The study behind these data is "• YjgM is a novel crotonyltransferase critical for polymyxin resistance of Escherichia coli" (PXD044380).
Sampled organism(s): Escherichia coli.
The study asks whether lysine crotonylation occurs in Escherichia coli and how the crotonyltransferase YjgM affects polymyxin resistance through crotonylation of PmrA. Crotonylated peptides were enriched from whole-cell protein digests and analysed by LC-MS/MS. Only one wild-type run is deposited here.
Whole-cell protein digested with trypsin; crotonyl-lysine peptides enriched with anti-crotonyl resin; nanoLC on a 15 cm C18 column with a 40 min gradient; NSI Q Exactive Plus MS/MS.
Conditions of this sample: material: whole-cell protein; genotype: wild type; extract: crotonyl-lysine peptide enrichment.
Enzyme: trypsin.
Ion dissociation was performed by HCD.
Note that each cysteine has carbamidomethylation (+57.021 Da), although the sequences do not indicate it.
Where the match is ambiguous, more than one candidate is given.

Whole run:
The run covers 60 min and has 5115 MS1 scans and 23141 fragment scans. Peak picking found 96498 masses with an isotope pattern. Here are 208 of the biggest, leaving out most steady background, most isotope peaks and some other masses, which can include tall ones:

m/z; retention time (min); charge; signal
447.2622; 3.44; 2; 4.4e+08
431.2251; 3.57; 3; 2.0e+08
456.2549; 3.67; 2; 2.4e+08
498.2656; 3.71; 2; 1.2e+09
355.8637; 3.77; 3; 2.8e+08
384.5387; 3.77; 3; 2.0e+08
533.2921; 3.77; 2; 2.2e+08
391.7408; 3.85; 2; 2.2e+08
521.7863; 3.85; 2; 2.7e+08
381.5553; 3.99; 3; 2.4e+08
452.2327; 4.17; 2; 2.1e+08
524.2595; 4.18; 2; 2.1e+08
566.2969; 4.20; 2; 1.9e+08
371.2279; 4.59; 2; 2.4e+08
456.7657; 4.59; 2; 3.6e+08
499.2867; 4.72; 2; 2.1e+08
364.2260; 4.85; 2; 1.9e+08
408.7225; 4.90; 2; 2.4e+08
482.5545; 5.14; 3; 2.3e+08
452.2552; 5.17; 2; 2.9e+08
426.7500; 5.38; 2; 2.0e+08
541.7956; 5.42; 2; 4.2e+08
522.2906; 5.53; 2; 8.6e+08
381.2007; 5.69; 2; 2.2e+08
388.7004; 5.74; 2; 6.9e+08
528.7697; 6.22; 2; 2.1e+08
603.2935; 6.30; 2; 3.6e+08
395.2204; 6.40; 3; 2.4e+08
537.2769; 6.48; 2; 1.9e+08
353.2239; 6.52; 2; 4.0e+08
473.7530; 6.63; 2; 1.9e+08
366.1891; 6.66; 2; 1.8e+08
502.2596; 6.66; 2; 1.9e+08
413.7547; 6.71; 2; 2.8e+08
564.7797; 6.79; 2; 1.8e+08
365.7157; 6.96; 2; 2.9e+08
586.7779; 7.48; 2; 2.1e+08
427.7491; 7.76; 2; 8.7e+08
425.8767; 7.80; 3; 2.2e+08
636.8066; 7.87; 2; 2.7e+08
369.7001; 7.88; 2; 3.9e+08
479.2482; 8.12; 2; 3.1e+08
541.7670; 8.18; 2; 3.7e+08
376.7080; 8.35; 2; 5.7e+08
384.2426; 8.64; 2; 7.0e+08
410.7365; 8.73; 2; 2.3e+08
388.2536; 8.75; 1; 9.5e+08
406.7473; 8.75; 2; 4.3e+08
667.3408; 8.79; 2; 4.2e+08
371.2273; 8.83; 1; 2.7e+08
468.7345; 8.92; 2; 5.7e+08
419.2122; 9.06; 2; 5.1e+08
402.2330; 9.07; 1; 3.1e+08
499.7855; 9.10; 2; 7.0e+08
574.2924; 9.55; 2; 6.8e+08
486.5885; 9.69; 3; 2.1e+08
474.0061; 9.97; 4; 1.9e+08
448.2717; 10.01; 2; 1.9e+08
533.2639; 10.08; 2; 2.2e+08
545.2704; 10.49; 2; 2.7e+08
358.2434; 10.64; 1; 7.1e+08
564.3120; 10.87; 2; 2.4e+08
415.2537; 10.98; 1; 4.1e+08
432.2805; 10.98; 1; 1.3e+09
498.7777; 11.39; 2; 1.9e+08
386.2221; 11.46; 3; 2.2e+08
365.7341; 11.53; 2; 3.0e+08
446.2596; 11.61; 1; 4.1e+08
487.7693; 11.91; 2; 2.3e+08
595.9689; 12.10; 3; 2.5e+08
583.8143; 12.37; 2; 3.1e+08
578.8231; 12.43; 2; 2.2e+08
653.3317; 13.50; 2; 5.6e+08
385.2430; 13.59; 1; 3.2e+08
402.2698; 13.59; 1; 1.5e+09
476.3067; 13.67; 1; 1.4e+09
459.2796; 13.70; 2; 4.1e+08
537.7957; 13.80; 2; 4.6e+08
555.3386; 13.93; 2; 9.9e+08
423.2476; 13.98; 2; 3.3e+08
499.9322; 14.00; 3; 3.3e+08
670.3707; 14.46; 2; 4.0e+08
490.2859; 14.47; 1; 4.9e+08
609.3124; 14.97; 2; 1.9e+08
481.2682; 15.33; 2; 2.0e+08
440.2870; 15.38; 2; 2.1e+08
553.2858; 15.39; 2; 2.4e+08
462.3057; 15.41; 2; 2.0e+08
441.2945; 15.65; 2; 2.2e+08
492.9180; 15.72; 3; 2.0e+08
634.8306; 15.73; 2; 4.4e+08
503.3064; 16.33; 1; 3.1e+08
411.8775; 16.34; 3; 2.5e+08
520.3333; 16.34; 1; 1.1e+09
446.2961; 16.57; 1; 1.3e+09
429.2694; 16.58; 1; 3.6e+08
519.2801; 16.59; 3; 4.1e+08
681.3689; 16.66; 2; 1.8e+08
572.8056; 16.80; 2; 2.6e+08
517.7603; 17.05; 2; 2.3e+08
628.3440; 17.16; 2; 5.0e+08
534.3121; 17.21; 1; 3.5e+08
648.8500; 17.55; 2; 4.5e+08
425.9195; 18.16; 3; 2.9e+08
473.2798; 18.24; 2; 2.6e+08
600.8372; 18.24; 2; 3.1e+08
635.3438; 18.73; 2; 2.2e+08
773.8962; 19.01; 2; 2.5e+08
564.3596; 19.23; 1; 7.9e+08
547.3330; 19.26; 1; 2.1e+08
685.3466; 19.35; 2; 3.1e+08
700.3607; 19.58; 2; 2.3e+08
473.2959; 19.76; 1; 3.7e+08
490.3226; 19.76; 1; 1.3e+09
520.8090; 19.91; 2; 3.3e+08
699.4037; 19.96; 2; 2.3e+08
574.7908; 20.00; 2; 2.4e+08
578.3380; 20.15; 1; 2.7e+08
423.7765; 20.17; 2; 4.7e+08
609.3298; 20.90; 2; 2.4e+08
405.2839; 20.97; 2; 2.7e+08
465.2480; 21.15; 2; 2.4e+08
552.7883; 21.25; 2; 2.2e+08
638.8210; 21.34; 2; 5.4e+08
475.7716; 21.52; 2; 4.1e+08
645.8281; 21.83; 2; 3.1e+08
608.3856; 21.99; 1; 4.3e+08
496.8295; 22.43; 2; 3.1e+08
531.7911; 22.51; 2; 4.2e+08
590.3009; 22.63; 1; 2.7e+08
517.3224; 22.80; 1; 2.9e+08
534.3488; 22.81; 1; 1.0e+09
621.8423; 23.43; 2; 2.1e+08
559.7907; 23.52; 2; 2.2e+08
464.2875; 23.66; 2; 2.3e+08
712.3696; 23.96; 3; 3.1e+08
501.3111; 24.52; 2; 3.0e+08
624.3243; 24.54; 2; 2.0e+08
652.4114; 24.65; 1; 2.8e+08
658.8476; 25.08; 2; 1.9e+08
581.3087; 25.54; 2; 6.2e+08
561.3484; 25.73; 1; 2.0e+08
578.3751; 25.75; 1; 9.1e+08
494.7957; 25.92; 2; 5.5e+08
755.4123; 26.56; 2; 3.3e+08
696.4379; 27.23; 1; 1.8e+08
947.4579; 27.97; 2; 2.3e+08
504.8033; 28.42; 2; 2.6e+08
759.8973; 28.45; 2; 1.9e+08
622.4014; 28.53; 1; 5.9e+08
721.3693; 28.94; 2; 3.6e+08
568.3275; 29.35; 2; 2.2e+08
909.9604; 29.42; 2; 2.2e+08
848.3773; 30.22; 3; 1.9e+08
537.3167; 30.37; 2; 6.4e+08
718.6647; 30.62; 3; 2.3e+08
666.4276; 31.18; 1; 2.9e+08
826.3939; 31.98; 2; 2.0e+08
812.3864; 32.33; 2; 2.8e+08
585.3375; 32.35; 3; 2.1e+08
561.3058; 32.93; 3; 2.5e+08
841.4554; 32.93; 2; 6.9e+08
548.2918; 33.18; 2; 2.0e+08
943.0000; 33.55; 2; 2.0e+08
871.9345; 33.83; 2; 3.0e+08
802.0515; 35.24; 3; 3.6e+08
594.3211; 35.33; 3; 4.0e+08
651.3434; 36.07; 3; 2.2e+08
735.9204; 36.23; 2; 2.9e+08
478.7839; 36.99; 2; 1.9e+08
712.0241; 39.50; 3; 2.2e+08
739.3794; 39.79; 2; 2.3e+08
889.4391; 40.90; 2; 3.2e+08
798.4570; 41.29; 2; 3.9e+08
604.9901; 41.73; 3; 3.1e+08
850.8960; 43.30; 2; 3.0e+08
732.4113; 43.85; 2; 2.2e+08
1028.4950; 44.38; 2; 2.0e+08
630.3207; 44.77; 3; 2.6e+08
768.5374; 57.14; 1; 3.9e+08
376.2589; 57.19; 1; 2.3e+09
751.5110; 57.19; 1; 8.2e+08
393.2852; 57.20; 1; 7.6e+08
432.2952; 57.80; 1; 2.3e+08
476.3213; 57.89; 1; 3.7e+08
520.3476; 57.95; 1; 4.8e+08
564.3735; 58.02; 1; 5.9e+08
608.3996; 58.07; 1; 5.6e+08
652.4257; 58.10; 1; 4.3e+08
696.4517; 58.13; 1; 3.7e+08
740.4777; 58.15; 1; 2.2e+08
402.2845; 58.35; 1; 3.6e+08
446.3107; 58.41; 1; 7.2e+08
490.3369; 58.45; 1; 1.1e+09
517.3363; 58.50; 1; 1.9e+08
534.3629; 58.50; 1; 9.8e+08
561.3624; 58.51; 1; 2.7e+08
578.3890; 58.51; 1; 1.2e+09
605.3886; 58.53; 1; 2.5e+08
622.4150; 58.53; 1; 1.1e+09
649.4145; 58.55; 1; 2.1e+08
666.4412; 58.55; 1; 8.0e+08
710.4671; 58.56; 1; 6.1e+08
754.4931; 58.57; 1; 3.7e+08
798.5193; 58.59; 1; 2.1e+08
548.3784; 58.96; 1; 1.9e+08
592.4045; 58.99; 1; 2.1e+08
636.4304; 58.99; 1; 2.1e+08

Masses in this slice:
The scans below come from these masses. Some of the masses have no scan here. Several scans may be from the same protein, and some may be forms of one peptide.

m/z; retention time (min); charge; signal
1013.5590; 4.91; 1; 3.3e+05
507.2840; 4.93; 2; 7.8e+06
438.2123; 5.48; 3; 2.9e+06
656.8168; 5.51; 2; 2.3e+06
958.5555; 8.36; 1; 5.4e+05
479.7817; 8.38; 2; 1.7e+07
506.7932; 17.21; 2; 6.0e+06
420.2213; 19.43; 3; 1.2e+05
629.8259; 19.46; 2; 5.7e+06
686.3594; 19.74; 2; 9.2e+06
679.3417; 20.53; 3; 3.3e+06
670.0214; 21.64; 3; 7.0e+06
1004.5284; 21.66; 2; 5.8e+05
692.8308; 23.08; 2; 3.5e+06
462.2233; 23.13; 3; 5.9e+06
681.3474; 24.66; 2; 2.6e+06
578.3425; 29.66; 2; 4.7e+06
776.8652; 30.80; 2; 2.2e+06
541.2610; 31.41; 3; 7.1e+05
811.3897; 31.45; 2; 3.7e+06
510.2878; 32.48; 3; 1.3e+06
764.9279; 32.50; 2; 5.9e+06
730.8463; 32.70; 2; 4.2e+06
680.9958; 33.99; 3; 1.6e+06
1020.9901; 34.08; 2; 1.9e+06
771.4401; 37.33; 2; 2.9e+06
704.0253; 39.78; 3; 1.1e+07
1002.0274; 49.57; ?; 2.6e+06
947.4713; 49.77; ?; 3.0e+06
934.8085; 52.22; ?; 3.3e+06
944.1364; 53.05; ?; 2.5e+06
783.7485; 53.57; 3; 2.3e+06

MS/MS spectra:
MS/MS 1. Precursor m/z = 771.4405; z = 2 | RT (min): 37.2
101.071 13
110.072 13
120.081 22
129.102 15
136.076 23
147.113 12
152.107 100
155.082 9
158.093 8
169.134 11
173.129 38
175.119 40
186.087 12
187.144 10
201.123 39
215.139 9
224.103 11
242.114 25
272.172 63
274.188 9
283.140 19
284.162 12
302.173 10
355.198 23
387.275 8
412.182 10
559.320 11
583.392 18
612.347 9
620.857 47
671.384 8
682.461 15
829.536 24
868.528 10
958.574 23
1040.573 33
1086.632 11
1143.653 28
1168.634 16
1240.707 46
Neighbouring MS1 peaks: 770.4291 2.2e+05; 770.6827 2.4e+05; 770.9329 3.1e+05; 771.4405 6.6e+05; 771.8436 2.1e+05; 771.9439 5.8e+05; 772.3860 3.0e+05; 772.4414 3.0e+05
Interpretation: SLTPGQEFVK[Crotonyl]IVR
Confidence: 99%
Peak assignments: 620.857 y10^2, 1240.707 y10, 175.119 y1, 201.123 b2, 173.129 a2, 1143.653 y9, 829.536 y6, 958.574 y7, 120.081 imm. F, 283.140 int PGQ, 583.392 y4, 682.461 y5, 101.071 imm. Q, 284.162 b3-H2O, 186.087 int GQ, 1086.632 y8, 187.144 int LT-CO, 302.173 b3, 412.182 int PGQE, 155.082 int PG, 274.188 y2, 215.139 int LT, 612.347 y10-NH3^2, 671.384 y11^2, 158.093 y1-NH3, 387.275 y3

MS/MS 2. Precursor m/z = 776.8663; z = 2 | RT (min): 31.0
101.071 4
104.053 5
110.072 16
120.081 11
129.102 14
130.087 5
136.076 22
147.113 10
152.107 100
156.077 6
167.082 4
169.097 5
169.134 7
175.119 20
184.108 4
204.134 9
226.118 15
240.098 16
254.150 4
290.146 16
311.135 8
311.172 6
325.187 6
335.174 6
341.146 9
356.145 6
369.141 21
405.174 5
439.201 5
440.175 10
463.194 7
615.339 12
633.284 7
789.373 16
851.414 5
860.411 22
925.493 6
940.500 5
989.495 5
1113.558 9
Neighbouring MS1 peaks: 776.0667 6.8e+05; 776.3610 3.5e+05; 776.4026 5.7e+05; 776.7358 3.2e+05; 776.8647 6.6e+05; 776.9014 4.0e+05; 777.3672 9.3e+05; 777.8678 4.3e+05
Interpretation: QMK[Crotonyl]NMGGMASLMGK with an M+1 precursor
Confidence: 40%
Peak assignments: 129.102 y1-H2O, 147.113 y1, 204.134 y2, 335.174 y3, 439.201 b3-NH3, 130.087 y1-NH3, 104.053 imm. M, 851.414 y9, 101.071 a1

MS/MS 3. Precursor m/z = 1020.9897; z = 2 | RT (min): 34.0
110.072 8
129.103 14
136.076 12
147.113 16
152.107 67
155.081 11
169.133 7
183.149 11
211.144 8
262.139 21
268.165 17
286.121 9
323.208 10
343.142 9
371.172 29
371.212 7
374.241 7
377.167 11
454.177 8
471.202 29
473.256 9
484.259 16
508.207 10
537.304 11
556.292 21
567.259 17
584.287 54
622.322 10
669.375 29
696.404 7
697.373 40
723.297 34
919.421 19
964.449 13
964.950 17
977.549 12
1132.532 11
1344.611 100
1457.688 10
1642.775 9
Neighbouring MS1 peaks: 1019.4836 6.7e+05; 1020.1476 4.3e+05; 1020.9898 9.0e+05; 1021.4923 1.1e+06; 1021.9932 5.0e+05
Interpretation: LPGMGQIPDNVK[Crotonyl]SQMDDK
Confidence: 99%
Peak assignments: 1344.611 y11, 584.287 b6, 697.373 b7, 723.297 y6, 669.375 a7, 471.202 int PGMGQ, 556.292 a6, 262.139 y2, 919.421 y7, 964.950 y17^2 iso1, 567.259 b6-NH3, 268.165 b3, 147.113 y1, 129.103 y1-H2O, 964.449 y17^2, 1132.532 y9, 183.149 a2, 377.167 y3, 155.081 int PG, 622.322 int PDNVK[Crotonyl], 508.207 y4, 1457.688 y12, 286.121 int PGM, 1642.775 y14, 343.142 int PGMG, 211.144 b2

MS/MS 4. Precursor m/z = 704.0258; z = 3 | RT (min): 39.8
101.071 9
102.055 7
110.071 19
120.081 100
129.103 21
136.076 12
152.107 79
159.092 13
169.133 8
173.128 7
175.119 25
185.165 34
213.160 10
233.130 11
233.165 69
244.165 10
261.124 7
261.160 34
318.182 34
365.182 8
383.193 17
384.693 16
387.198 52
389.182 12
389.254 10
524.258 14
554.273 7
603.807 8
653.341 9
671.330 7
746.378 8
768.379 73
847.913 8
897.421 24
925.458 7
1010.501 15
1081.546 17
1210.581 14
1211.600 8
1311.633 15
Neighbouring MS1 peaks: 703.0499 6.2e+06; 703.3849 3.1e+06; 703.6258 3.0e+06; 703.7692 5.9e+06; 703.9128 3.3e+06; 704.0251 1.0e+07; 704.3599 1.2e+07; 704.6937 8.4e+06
Interpretation: FLGVGEK[Crotonyl]TEALEPFHPDR
Confidence: 99%
Peak assignments: 120.081 imm. F, 768.379 y6, 233.165 a2, 387.198 y3, 318.182 b3, 261.160 b2, 175.119 y1, 897.421 y7, 110.071 imm. H, 383.193 int GEK[Crotonyl], 1081.546 y9, 384.693 y6^2, 1010.501 y8, 1311.633 y11, 524.258 y4, 1210.581 y10, 365.182 int GEK[Crotonyl]-H2O, 925.458 y16^2, 102.055 imm. E, 671.330 y5

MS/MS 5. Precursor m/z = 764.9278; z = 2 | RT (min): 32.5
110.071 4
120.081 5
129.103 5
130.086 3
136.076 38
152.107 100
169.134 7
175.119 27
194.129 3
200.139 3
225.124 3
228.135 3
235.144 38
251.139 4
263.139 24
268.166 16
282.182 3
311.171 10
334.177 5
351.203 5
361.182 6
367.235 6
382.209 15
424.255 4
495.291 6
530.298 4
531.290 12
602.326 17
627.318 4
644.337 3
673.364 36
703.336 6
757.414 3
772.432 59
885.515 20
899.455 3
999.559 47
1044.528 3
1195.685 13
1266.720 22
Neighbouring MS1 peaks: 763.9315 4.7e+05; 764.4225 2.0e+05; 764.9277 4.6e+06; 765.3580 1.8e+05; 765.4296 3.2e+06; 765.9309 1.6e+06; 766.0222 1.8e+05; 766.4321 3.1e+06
Interpretation: YVAK[Crotonyl]NIVAAGLADR
Confidence: 99%
Peak assignments: 772.432 y8, 999.559 y10, 235.144 a2, 136.076 imm. Y, 673.364 y7, 175.119 y1, 263.139 b2, 1266.720 y12, 885.515 y9, 602.326 y6, 268.166 int AK[Crotonyl], 382.209 int AK[Crotonyl]N, 1195.685 y11, 531.290 y5, 311.171 int K[Crotonyl]N, 367.235 int VAK[Crotonyl], 361.182 y3, 495.291 int AK[Crotonyl]NI, 334.177 b3, 627.318 b5-NH3, 530.298 b4, 424.255 int K[Crotonyl]NI, 228.135 int NI, 200.139 int NI-CO, 644.337 b5

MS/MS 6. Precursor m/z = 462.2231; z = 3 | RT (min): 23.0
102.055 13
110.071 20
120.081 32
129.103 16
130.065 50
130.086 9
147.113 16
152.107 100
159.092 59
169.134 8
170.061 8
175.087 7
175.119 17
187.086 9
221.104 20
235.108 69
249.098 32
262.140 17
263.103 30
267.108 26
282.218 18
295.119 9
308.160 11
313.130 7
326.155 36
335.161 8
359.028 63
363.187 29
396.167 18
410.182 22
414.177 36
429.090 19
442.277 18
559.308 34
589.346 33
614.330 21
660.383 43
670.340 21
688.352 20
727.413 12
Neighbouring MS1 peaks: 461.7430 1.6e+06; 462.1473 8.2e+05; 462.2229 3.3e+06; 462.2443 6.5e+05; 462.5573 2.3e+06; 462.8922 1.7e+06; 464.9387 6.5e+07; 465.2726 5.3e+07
Interpretation: EHFPWEK[Crotonyl]TDK
Confidence: 99%
Peak assignments: 159.092 imm. W, 414.177 b3, 559.308 y4, 120.081 imm. F, 249.098 b2-H2O, 363.187 y3, 267.108 b2, 670.340 y5-H2O, 688.352 y5, 110.071 imm. H, 396.167 b3-H2O, 262.140 y2, 129.103 y1-H2O, 147.113 y1, 102.055 a1, 130.086 y1-NH3

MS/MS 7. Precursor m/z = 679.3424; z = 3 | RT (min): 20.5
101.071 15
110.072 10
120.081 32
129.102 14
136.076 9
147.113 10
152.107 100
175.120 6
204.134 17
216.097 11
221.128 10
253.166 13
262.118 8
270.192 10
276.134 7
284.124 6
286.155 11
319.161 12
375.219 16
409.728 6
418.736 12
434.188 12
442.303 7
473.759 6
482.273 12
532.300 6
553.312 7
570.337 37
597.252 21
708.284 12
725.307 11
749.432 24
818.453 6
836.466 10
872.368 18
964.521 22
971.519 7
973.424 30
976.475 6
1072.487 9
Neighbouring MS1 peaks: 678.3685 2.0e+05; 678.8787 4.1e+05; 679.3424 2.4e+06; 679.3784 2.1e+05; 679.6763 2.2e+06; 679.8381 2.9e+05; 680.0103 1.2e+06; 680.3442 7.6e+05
Interpretation: LRPDAK[Crotonyl]SQVTFQYDDGK
Confidence: 90%
Peak assignments: 120.081 imm. F, 973.424 y8, 749.432 b6, 964.521 b8, 597.252 y5, 872.368 y7, 204.134 y2, 375.219 b6^2, 101.071 imm. Q, 129.102 y1-H2O, 253.166 b2-NH3, 418.736 b7^2, 319.161 y3, 708.284 y6-NH3, 482.273 b4, 434.188 y4, 725.307 y6, 216.097 int SQ, 147.113 y1, 836.466 b7, 270.192 b2, 136.076 imm. Y, 1072.487 y9, 276.134 int FQ, 553.312 b5, 284.124 int PDA, 473.759 b8-H2O^2, 175.120 b3-H2O^2, 409.728 b7-H2O^2, 532.300 b9^2, 818.453 b7-H2O

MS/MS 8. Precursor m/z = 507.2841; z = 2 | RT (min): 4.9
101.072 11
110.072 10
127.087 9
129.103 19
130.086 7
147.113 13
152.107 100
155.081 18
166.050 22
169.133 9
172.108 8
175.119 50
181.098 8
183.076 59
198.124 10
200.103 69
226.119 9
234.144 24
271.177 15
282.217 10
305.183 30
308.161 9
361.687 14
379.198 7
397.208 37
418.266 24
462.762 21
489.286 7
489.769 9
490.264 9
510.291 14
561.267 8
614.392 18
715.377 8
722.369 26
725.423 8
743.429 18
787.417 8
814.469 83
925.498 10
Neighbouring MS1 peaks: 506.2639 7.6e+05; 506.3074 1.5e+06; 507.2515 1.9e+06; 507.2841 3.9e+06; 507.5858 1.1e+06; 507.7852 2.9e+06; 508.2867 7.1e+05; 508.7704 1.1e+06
Interpretation: AQAEK[Crotonyl]LASK
Confidence: 99%
Peak assignments: 814.469 y7, 200.103 b2, 183.076 b2-NH3, 397.208 int AEK[Crotonyl], 305.183 y3, 418.266 y4, 234.144 y2, 462.762 y8-H2O^2, 129.103 y1-H2O, 614.392 y5, 743.429 y6, 510.291 int AEK[Crotonyl]L, 147.113 y1, 101.072 imm. Q, 925.498 y8-NH3, 172.108 a2, 725.423 y6-H2O, 379.198 int AEK[Crotonyl]-H2O, 130.086 y1-NH3

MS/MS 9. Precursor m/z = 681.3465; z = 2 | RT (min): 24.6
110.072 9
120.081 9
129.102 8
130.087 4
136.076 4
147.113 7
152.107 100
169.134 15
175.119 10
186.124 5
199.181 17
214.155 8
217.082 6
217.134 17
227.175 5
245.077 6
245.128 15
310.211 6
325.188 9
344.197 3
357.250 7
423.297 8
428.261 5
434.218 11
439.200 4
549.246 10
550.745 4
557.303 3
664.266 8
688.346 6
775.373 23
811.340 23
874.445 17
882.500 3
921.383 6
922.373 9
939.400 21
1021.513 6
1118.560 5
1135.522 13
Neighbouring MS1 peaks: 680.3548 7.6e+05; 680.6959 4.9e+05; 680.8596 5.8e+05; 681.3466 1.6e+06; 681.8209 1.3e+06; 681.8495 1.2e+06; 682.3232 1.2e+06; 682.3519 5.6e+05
Interpretation: LLK[Crotonyl]QFDDMQR
Confidence: 99%
Peak assignments: 811.340 y6, 939.400 y7, 199.181 a2, 1135.522 y8, 434.218 y3, 549.246 y4, 175.119 y1, 120.081 imm. F, 922.373 y7-NH3, 423.297 b3, 664.266 y5, 921.383 y7-H2O, 227.175 b2

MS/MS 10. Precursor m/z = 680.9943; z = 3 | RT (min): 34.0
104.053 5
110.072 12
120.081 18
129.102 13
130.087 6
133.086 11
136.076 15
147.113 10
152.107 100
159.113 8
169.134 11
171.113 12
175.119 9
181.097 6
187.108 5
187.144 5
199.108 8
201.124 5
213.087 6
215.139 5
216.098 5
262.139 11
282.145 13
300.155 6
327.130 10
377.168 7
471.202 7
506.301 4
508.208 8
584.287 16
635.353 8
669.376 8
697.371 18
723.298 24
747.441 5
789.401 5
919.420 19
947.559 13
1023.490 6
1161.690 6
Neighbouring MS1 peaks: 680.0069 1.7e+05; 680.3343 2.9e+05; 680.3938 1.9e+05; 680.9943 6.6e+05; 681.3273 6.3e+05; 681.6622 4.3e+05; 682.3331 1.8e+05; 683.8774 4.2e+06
The same neutral mass as scan 3, in a different charge state and at about the same time. Recurring here: that scan's b6, b7, y1, y2, y3, y4, y6 and y7.
Interpretation: LPGMGQIPDNVK[Crotonyl]SQMDDK
Confidence: 99%
Peak assignments: 723.298 y6, 919.420 y7, 697.371 b7, 584.287 b6, 129.102 y1-H2O, 262.139 y2, 327.130 int PDN, 147.113 y1, 669.376 a7, 508.208 y4, 377.168 y3, 471.202 int PGMGQ, 1023.490 b10, 130.087 y1-NH3, 104.053 imm. M

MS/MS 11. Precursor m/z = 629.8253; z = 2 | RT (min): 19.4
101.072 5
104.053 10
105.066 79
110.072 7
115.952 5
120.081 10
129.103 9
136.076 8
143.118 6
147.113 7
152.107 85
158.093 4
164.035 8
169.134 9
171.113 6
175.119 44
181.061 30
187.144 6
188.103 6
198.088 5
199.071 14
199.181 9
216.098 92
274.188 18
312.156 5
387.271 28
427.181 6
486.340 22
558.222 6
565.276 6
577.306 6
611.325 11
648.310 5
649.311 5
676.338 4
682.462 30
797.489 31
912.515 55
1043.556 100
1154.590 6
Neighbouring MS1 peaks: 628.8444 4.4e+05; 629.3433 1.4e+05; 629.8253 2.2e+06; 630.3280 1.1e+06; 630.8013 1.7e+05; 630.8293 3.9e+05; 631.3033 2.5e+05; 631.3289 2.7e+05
Interpretation: SQMDDK[Crotonyl]VLVR
Confidence: 99%
Peak assignments: 1043.556 y8, 216.098 b2, 912.515 y7, 175.119 y1, 797.489 y6, 682.462 y5, 387.271 y3, 486.340 y4, 274.188 y2, 199.071 b2-NH3, 104.053 imm. M, 188.103 a2, 558.222 int MDDK[Crotonyl], 577.306 y9-H2O^2, 1154.590 y9-NH3, 427.181 int DDK[Crotonyl], 101.072 imm. Q, 198.088 b2-H2O, 312.156 int DK[Crotonyl], 158.093 y1-NH3

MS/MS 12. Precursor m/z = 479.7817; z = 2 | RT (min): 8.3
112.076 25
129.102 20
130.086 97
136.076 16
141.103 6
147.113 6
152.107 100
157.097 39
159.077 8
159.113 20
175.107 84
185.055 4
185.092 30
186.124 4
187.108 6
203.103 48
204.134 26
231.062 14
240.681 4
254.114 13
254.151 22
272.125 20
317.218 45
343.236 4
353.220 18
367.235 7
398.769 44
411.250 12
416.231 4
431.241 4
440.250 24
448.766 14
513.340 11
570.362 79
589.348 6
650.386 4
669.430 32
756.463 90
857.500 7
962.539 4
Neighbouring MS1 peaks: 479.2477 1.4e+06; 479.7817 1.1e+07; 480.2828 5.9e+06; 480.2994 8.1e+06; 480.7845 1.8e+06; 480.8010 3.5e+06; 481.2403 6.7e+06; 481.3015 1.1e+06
Interpretation: TTSVGK[Crotonyl]LGK
Confidence: 99%
Peak assignments: 130.086 y1-NH3, 756.463 y7, 175.107 a2, 570.362 y5, 203.103 b2, 317.218 y3, 157.097 int VG, 669.430 y6, 185.092 b2-H2O, 204.134 y2, 440.250 int SVGK[Crotonyl], 254.151 int GK[Crotonyl], 129.102 y1-H2O, 272.125 b3-H2O, 353.220 int VGK[Crotonyl], 513.340 y4, 367.235 int GK[Crotonyl]L, 147.113 y1, 187.108 y2-NH3, 186.124 y2-H2O

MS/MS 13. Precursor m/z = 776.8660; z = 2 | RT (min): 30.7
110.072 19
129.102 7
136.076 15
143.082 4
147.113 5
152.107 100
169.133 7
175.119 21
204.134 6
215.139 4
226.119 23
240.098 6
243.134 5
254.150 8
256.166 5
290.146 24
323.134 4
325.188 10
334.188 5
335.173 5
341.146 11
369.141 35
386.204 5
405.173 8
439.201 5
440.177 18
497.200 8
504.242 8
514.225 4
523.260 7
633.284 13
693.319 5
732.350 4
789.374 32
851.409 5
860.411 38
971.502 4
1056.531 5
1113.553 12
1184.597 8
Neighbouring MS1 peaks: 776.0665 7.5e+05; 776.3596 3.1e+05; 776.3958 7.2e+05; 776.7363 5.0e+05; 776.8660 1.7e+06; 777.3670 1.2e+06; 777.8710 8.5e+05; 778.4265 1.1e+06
Interpretation: QMK[Crotonyl]NMGGMASLMGK with an M+1 precursor
Confidence: 40%
Peak assignments: 129.102 y1-H2O, 204.134 y2, 335.173 y3, 851.409 y9, 439.201 b3-NH3, 147.113 y1

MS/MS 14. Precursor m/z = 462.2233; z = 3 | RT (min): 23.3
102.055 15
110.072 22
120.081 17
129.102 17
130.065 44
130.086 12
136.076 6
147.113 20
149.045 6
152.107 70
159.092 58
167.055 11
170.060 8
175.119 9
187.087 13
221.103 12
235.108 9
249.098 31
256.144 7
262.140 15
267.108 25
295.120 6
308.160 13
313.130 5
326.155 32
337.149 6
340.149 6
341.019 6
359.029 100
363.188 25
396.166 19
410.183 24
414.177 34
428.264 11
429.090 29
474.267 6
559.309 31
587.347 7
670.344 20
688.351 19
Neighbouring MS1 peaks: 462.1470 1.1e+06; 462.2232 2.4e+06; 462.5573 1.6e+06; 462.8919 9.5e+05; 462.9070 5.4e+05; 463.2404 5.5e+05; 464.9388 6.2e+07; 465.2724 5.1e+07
The same precursor as scan 6 and at about the same time. Recurring here: scan 6's b2, b3, y1, y2, y3, y4 and y5.
Interpretation: EHFPWEK[Crotonyl]TDK
Confidence: 99%
Peak assignments: 159.092 imm. W, 414.177 b3, 249.098 b2-H2O, 559.309 y4, 267.108 b2, 363.188 y3, 110.072 imm. H, 147.113 y1, 670.344 y5-H2O, 396.166 b3-H2O, 688.351 y5, 120.081 imm. F, 129.102 y1-H2O, 102.055 a1, 262.140 y2, 130.086 y1-NH3

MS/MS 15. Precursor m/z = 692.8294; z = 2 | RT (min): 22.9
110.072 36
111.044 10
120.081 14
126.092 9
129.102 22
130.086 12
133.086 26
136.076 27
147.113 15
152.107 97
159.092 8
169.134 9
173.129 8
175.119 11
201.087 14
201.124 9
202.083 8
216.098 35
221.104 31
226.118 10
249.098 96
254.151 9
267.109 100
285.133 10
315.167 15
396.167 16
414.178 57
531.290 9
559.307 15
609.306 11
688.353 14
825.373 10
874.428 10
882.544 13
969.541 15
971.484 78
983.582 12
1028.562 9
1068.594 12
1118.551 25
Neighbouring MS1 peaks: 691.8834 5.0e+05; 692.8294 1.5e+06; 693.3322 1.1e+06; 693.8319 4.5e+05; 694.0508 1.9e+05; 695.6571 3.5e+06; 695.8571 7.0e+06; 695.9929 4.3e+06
The same neutral mass as scan 6, in a different charge state and at about the same time. The peaks in common include that scan's b2, b3, y1, y4 and y5.
Interpretation: EHFPWEK[Crotonyl]TDK
Confidence: 99%
Peak assignments: 267.109 b2, 249.098 b2-H2O, 971.484 y7, 414.178 b3, 110.072 imm. H, 1118.551 y8, 129.102 y1-H2O, 396.167 b3-H2O, 559.307 y4, 147.113 y1, 688.353 y5, 120.081 imm. F, 130.086 y1-NH3, 609.306 int PWEK[Crotonyl], 285.133 int HF, 874.428 y6, 825.373 int PWEK[Crotonyl]TD, 159.092 imm. W

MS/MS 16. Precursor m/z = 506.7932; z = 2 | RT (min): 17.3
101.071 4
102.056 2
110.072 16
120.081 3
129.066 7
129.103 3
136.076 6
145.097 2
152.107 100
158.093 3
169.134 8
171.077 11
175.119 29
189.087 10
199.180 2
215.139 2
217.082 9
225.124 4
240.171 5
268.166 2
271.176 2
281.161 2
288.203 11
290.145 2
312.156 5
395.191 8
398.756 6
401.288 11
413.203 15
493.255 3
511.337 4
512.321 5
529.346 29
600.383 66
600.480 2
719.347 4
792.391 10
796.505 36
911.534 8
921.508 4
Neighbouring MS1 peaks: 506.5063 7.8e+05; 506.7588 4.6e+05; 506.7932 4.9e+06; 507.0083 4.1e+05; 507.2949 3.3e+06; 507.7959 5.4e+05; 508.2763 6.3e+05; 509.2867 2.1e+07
Interpretation: TDK[Crotonyl]AQLLR
Confidence: 99%
Peak assignments: 600.383 y5, 796.505 y6, 529.346 y4, 175.119 y1, 413.203 b3, 401.288 y3, 288.203 y2, 189.087 a2, 217.082 b2, 911.534 y7, 395.191 b3-H2O, 398.756 y6^2, 512.321 y4-NH3, 312.156 int DK[Crotonyl], 240.171 int K[Crotonyl]A-CO, 511.337 y4-H2O, 101.071 imm. Q, 158.093 y1-NH3, 268.166 int K[Crotonyl]A, 271.176 y2-NH3

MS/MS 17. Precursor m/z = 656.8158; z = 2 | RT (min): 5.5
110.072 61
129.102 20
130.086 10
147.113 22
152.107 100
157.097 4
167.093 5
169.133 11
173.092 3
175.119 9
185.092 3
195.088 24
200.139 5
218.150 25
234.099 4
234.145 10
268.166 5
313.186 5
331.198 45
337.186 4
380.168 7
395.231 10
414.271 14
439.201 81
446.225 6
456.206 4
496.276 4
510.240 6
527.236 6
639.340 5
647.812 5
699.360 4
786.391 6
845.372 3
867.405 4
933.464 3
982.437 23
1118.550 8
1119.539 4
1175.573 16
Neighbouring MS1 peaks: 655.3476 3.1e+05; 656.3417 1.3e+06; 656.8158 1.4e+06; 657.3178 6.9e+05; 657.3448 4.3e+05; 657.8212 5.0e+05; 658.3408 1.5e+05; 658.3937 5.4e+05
Interpretation: HGGGAFSGK[Crotonyl]DPSK
Confidence: 99%
Peak assignments: 110.072 imm. H, 331.198 y3, 195.088 b2, 982.437 b10, 147.113 y1, 129.102 y1-H2O, 1175.573 y12, 130.086 y1-NH3, 234.145 y2, 1118.550 y11, 380.168 b5, 446.225 y4, 527.236 b6, 647.812 parent-H2O^2, 167.093 a2, 313.186 y3-H2O, 456.206 int SGK[Crotonyl]D, 867.405 b9, 234.099 b3-H2O, 157.097 int PS-CO, 699.360 y6, 933.464 y8, 185.092 int PS

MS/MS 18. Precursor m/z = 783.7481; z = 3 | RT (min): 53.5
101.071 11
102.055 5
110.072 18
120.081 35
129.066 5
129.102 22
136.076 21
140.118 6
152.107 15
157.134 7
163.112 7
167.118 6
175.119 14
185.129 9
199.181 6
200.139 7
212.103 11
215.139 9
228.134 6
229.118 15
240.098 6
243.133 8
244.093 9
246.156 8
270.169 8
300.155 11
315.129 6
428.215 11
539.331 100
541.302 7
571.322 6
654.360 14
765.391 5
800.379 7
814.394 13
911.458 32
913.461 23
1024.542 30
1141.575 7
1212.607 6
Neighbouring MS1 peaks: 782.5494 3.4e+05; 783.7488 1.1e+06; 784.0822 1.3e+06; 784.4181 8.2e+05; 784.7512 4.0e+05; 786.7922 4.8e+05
Interpretation: IADQISDAVLDAILEQDPK[Crotonyl]AR
Confidence: 99%
Peak assignments: 539.331 y4, 911.458 y7, 1024.542 y8, 913.461 b9, 229.118 int LD, 654.360 y5, 175.119 y1, 814.394 b8, 300.155 b3, 428.215 b4, 101.071 imm. Q, 244.093 int DQ, 215.139 int LE-CO, 185.129 b2, 243.133 int LE, 246.156 y2, 270.169 y4^2, 541.302 b5, 157.134 a2, 1141.575 b11, 167.118 b2-H2O, 315.129 int ADQ, 1212.607 b12, 102.055 imm. E, 765.391 y6-NH3

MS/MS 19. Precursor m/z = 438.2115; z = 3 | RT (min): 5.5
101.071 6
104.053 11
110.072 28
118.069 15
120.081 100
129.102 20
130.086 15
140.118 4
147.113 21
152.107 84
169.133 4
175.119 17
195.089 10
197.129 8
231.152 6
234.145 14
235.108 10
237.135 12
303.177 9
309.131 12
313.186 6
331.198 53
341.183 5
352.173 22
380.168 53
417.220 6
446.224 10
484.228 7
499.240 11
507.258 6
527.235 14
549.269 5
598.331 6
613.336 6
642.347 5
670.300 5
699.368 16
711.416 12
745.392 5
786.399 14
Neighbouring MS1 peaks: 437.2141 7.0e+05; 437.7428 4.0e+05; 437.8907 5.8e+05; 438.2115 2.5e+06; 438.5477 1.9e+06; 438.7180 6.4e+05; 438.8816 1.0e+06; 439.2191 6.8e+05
The same neutral mass as scan 17, at another charge and at about the same time. Recurring here: that scan's b2, b5, b6, y1, y2, y3, y4 and y6.
Interpretation: HGGGAFSGK[Crotonyl]DPSK
Confidence: 90%
Peak assignments: 120.081 imm. F, 331.198 y3, 380.168 b5, 110.072 imm. H, 352.173 a5, 147.113 y1, 129.102 y1-H2O, 699.368 y6, 130.086 y1-NH3, 786.399 y7, 234.145 y2, 527.235 b6, 309.131 b4, 499.240 a6, 235.108 int FS, 195.089 b2, 446.224 y4, 313.186 y3-H2O, 642.347 y5, 341.183 y6-H2O^2

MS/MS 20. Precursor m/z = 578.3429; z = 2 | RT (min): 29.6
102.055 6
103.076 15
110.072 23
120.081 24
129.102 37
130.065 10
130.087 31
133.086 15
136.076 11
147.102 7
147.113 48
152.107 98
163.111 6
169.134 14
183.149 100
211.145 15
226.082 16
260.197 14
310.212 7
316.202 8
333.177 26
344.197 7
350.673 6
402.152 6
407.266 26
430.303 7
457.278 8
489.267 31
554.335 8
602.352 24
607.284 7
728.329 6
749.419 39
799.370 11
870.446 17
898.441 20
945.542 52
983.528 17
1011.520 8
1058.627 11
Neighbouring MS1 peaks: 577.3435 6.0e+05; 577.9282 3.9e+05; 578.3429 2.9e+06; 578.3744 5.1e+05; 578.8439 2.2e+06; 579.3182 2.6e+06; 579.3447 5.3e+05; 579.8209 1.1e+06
Interpretation: PIK[Crotonyl]FLGVGEK
Confidence: 90%
Peak assignments: 183.149 a2, 945.542 y8, 147.113 y1, 749.419 y7, 129.102 y1-H2O, 489.267 y5, 130.087 y1-NH3, 407.266 b3, 333.177 y3, 602.352 y6, 120.081 imm. F, 211.145 b2, 1058.627 y9, 457.278 int IK[Crotonyl]F, 316.202 int K[Crotonyl]F-CO, 554.335 b4, 344.197 int K[Crotonyl]F, 310.212 int IK[Crotonyl], 102.055 imm. E

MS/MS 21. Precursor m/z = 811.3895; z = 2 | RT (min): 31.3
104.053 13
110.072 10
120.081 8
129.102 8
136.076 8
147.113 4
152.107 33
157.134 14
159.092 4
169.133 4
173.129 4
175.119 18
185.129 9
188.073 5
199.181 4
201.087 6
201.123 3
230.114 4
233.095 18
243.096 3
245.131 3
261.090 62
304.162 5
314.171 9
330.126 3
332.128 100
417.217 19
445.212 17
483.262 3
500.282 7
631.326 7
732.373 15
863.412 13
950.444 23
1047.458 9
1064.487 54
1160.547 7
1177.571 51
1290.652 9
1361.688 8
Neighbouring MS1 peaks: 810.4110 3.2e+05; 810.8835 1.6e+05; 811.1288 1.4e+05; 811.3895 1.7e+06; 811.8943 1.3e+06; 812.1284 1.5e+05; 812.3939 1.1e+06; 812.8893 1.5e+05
Interpretation: MEAIINSMTMK[Crotonyl]ER
Confidence: 99%
Peak assignments: 332.128 b3, 261.090 b2, 1064.487 y8, 1177.571 y9, 950.444 y7, 417.217 a4, 233.095 a2, 175.119 y1, 445.212 b4, 732.373 y5, 157.134 int AI-CO, 863.412 y6, 104.053 imm. M, 185.129 int AI, 1047.458 y8-NH3, 1290.652 y10, 314.171 int EAI, 1361.688 y11, 500.282 y3, 631.326 y4, 1160.547 y9-NH3, 201.087 int EA, 304.162 y2

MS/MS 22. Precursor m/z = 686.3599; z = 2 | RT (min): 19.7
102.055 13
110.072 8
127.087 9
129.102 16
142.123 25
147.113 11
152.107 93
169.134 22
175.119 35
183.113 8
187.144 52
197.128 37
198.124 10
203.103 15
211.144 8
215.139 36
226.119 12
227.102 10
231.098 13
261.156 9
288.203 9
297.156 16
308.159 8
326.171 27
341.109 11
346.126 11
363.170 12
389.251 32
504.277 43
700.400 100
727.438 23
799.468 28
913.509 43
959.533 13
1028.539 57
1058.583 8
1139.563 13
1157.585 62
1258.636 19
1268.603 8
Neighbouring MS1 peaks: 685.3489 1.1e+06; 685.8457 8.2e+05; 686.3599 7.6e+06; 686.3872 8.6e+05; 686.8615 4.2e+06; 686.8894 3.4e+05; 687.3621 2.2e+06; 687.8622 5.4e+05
Interpretation: LTEDNVK[Crotonyl]DTLR
Confidence: 99%
Peak assignments: 700.400 y5, 1157.585 y9, 1028.539 y8, 187.144 a2, 504.277 y4, 913.509 y7, 197.128 b2-H2O, 215.139 b2, 175.119 y1, 389.251 y3, 799.468 y6, 326.171 b3-H2O, 1258.636 y10, 203.103 int TE-CO, 231.098 int TE, 102.055 imm. E, 1139.563 y9-H2O, 346.126 int TED, 288.203 y2

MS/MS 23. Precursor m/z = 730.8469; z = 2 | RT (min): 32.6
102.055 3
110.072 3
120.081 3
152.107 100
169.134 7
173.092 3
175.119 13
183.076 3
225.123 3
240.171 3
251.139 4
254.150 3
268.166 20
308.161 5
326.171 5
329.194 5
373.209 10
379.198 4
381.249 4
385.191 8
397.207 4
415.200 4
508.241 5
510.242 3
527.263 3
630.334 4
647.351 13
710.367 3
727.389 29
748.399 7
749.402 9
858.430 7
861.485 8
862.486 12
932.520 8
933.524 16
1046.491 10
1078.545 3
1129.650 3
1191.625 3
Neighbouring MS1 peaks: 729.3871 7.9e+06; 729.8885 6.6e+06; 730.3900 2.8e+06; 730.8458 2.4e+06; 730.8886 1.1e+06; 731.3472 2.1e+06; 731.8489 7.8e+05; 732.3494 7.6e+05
Interpretation: SMK[Crotonyl]GMMPPGFPGR
Confidence: 99%
Peak assignments: 727.389 y7, 175.119 y1, 1046.491 y10, 385.191 int MK[Crotonyl]G, 858.430 y8, 329.194 y3, 630.334 y6, 415.200 b3, 120.081 imm. F, 710.367 y7-NH3

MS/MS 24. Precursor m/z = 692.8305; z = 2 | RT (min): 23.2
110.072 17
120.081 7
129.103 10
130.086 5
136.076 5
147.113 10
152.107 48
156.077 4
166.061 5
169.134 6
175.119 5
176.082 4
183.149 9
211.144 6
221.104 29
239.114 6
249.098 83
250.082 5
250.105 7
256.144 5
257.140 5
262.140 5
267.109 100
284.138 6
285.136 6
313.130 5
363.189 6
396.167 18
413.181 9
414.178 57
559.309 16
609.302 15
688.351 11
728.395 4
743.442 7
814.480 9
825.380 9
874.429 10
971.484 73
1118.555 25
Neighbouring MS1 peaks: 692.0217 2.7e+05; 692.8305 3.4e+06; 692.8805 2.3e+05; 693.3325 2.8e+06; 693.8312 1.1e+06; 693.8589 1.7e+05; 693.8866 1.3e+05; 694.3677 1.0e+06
The same neutral mass as scan 6, at another charge and at about the same time. The peaks in common include that scan's b2, b3, y1, y2, y3, y4 and y5.
Interpretation: EHFPWEK[Crotonyl]TDK
Confidence: 99%
Peak assignments: 267.109 b2, 249.098 b2-H2O, 971.484 y7, 414.178 b3, 1118.555 y8, 396.167 b3-H2O, 110.072 imm. H, 559.309 y4, 609.302 int PWEK[Crotonyl], 688.351 y5, 147.113 y1, 874.429 y6, 129.103 y1-H2O, 825.380 int PWEK[Crotonyl]TD, 413.181 int PWE, 120.081 imm. F, 363.189 y3, 284.138 int PW, 285.136 int HF, 239.114 a2, 256.144 int PW-CO, 262.140 y2, 257.140 int HF-CO, 130.086 y1-NH3

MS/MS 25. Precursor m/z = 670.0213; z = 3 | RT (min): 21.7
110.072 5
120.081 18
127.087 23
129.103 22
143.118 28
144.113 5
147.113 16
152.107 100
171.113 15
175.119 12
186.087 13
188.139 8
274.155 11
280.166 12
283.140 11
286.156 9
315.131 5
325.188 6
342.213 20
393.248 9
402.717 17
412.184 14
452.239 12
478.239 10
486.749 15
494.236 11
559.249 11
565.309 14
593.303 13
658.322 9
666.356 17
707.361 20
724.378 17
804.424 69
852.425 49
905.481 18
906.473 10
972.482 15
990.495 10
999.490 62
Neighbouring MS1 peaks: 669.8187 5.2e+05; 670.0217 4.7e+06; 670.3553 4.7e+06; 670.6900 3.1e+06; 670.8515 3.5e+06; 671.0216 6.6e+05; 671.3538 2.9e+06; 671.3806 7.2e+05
Interpretation: AVGHEVNK[Crotonyl]SLTPGQEFVK
Confidence: 99%
Peak assignments: 804.424 y7, 143.118 a2, 129.103 y1-H2O, 707.361 b7, 120.081 imm. F, 905.481 y8, 402.717 y7^2, 147.113 y1, 171.113 b2, 486.749 b9-H2O^2, 972.482 b9-H2O, 412.184 int PGQE, 565.309 a6, 593.303 b6, 452.239 b8^2, 559.249 int PGQEF, 494.236 b5, 283.140 int PGQ, 990.495 b9, 393.248 y3, 658.322 int PGQEFV, 110.072 imm. H, 315.131 int GQE

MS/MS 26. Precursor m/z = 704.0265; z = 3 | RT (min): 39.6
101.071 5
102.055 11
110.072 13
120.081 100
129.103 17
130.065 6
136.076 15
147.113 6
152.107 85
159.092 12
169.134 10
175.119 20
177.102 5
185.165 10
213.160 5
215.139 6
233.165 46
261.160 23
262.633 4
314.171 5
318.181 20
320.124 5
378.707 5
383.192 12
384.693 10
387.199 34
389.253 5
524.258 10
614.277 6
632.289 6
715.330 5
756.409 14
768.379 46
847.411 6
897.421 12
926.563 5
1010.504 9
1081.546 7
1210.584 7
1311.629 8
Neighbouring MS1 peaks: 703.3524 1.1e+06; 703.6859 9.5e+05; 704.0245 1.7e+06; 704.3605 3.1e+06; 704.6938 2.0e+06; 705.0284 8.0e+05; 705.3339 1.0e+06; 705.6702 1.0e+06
The same precursor as scan 4 and at about the same time. Shared peaks include scan 4's y4, y6, y6^2, y7, y8, y9, y10 and y11.
Interpretation: FLGVGEK[Crotonyl]TEALEPFHPDR
Confidence: 99%
Peak assignments: 120.081 imm. F, 233.165 a2, 768.379 y6, 387.199 y3, 261.160 b2, 318.181 b3, 175.119 y1, 110.072 imm. H, 897.421 y7, 383.192 int GEK[Crotonyl], 102.055 imm. E, 524.258 y4, 384.693 y6^2, 1010.504 y8, 1311.629 y11, 1081.546 y9, 1210.584 y10, 847.411 y14^2, 314.171 int EAL, 262.633 y4^2

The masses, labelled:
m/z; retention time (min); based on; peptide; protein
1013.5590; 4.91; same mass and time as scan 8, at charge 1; AQAEK[Crotonyl]LASK; ffh
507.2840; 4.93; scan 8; AQAEK[Crotonyl]LASK; ffh
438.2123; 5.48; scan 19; HGGGAFSGK[Crotonyl]DPSK; metK
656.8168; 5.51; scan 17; HGGGAFSGK[Crotonyl]DPSK; metK
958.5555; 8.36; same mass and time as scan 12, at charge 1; TTSVGK[Crotonyl]LGK; ffh
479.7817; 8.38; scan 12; TTSVGK[Crotonyl]LGK; ffh
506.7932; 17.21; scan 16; TDK[Crotonyl]AQLLR; metK
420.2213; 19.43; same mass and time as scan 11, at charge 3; SQMDDK[Crotonyl]VLVR; ffh
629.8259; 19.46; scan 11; SQMDDK[Crotonyl]VLVR; ffh
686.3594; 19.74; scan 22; LTEDNVK[Crotonyl]DTLR; ffh
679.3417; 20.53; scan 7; LRPDAK[Crotonyl]SQVTFQYDDGK; metK
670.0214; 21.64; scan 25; AVGHEVNK[Crotonyl]SLTPGQEFVK; ffh
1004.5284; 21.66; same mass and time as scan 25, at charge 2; AVGHEVNK[Crotonyl]SLTPGQEFVK; ffh
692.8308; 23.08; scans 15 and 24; EHFPWEK[Crotonyl]TDK; metK
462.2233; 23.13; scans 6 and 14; EHFPWEK[Crotonyl]TDK; metK
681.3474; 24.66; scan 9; LLK[Crotonyl]QFDDMQR; ffh
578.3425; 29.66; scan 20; PIK[Crotonyl]FLGVGEK; ffh
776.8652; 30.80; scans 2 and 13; QMK[Crotonyl]NMGGMASLMGK with an M+1 precursor (only a guess); ffh, if the peptide is right
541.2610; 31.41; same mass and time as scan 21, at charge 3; MEAIINSMTMK[Crotonyl]ER; ffh
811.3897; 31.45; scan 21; MEAIINSMTMK[Crotonyl]ER; ffh
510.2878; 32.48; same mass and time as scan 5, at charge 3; YVAK[Crotonyl]NIVAAGLADR; metK
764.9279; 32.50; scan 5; YVAK[Crotonyl]NIVAAGLADR; metK
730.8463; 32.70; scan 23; SMK[Crotonyl]GMMPPGFPGR; ffh
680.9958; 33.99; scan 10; LPGMGQIPDNVK[Crotonyl]SQMDDK; ffh
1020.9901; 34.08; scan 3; LPGMGQIPDNVK[Crotonyl]SQMDDK; ffh
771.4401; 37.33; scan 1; SLTPGQEFVK[Crotonyl]IVR; ffh
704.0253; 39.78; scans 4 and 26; FLGVGEK[Crotonyl]TEALEPFHPDR; ffh
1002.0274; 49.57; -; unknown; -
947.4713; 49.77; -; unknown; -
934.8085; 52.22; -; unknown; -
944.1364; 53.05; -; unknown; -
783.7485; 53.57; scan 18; IADQISDAVLDAILEQDPK[Crotonyl]AR; metK

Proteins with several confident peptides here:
- Scans 1, 3, 4, 8, 9, 10, 11, 12, 20, 21, 22, 23, 25 and 26: 12 peptides of Signal recognition particle protein (ffh, P0AGD9). These scans cover residues 22-32, 59-79, 114-122, 269-289, 314-322, 354-388, 416-425 and 441-453 of its 453 residues. Scans 2 and 13 may belong here too.
- Scans 5, 6, 7, 14, 15, 16, 17, 18, 19 and 24: 6 peptides of S-adenosylmethionine synthase (metK, P0A819). These scans cover residues 19-39, 161-177, 258-270, 281-294 and 364-378 of its 384 residues.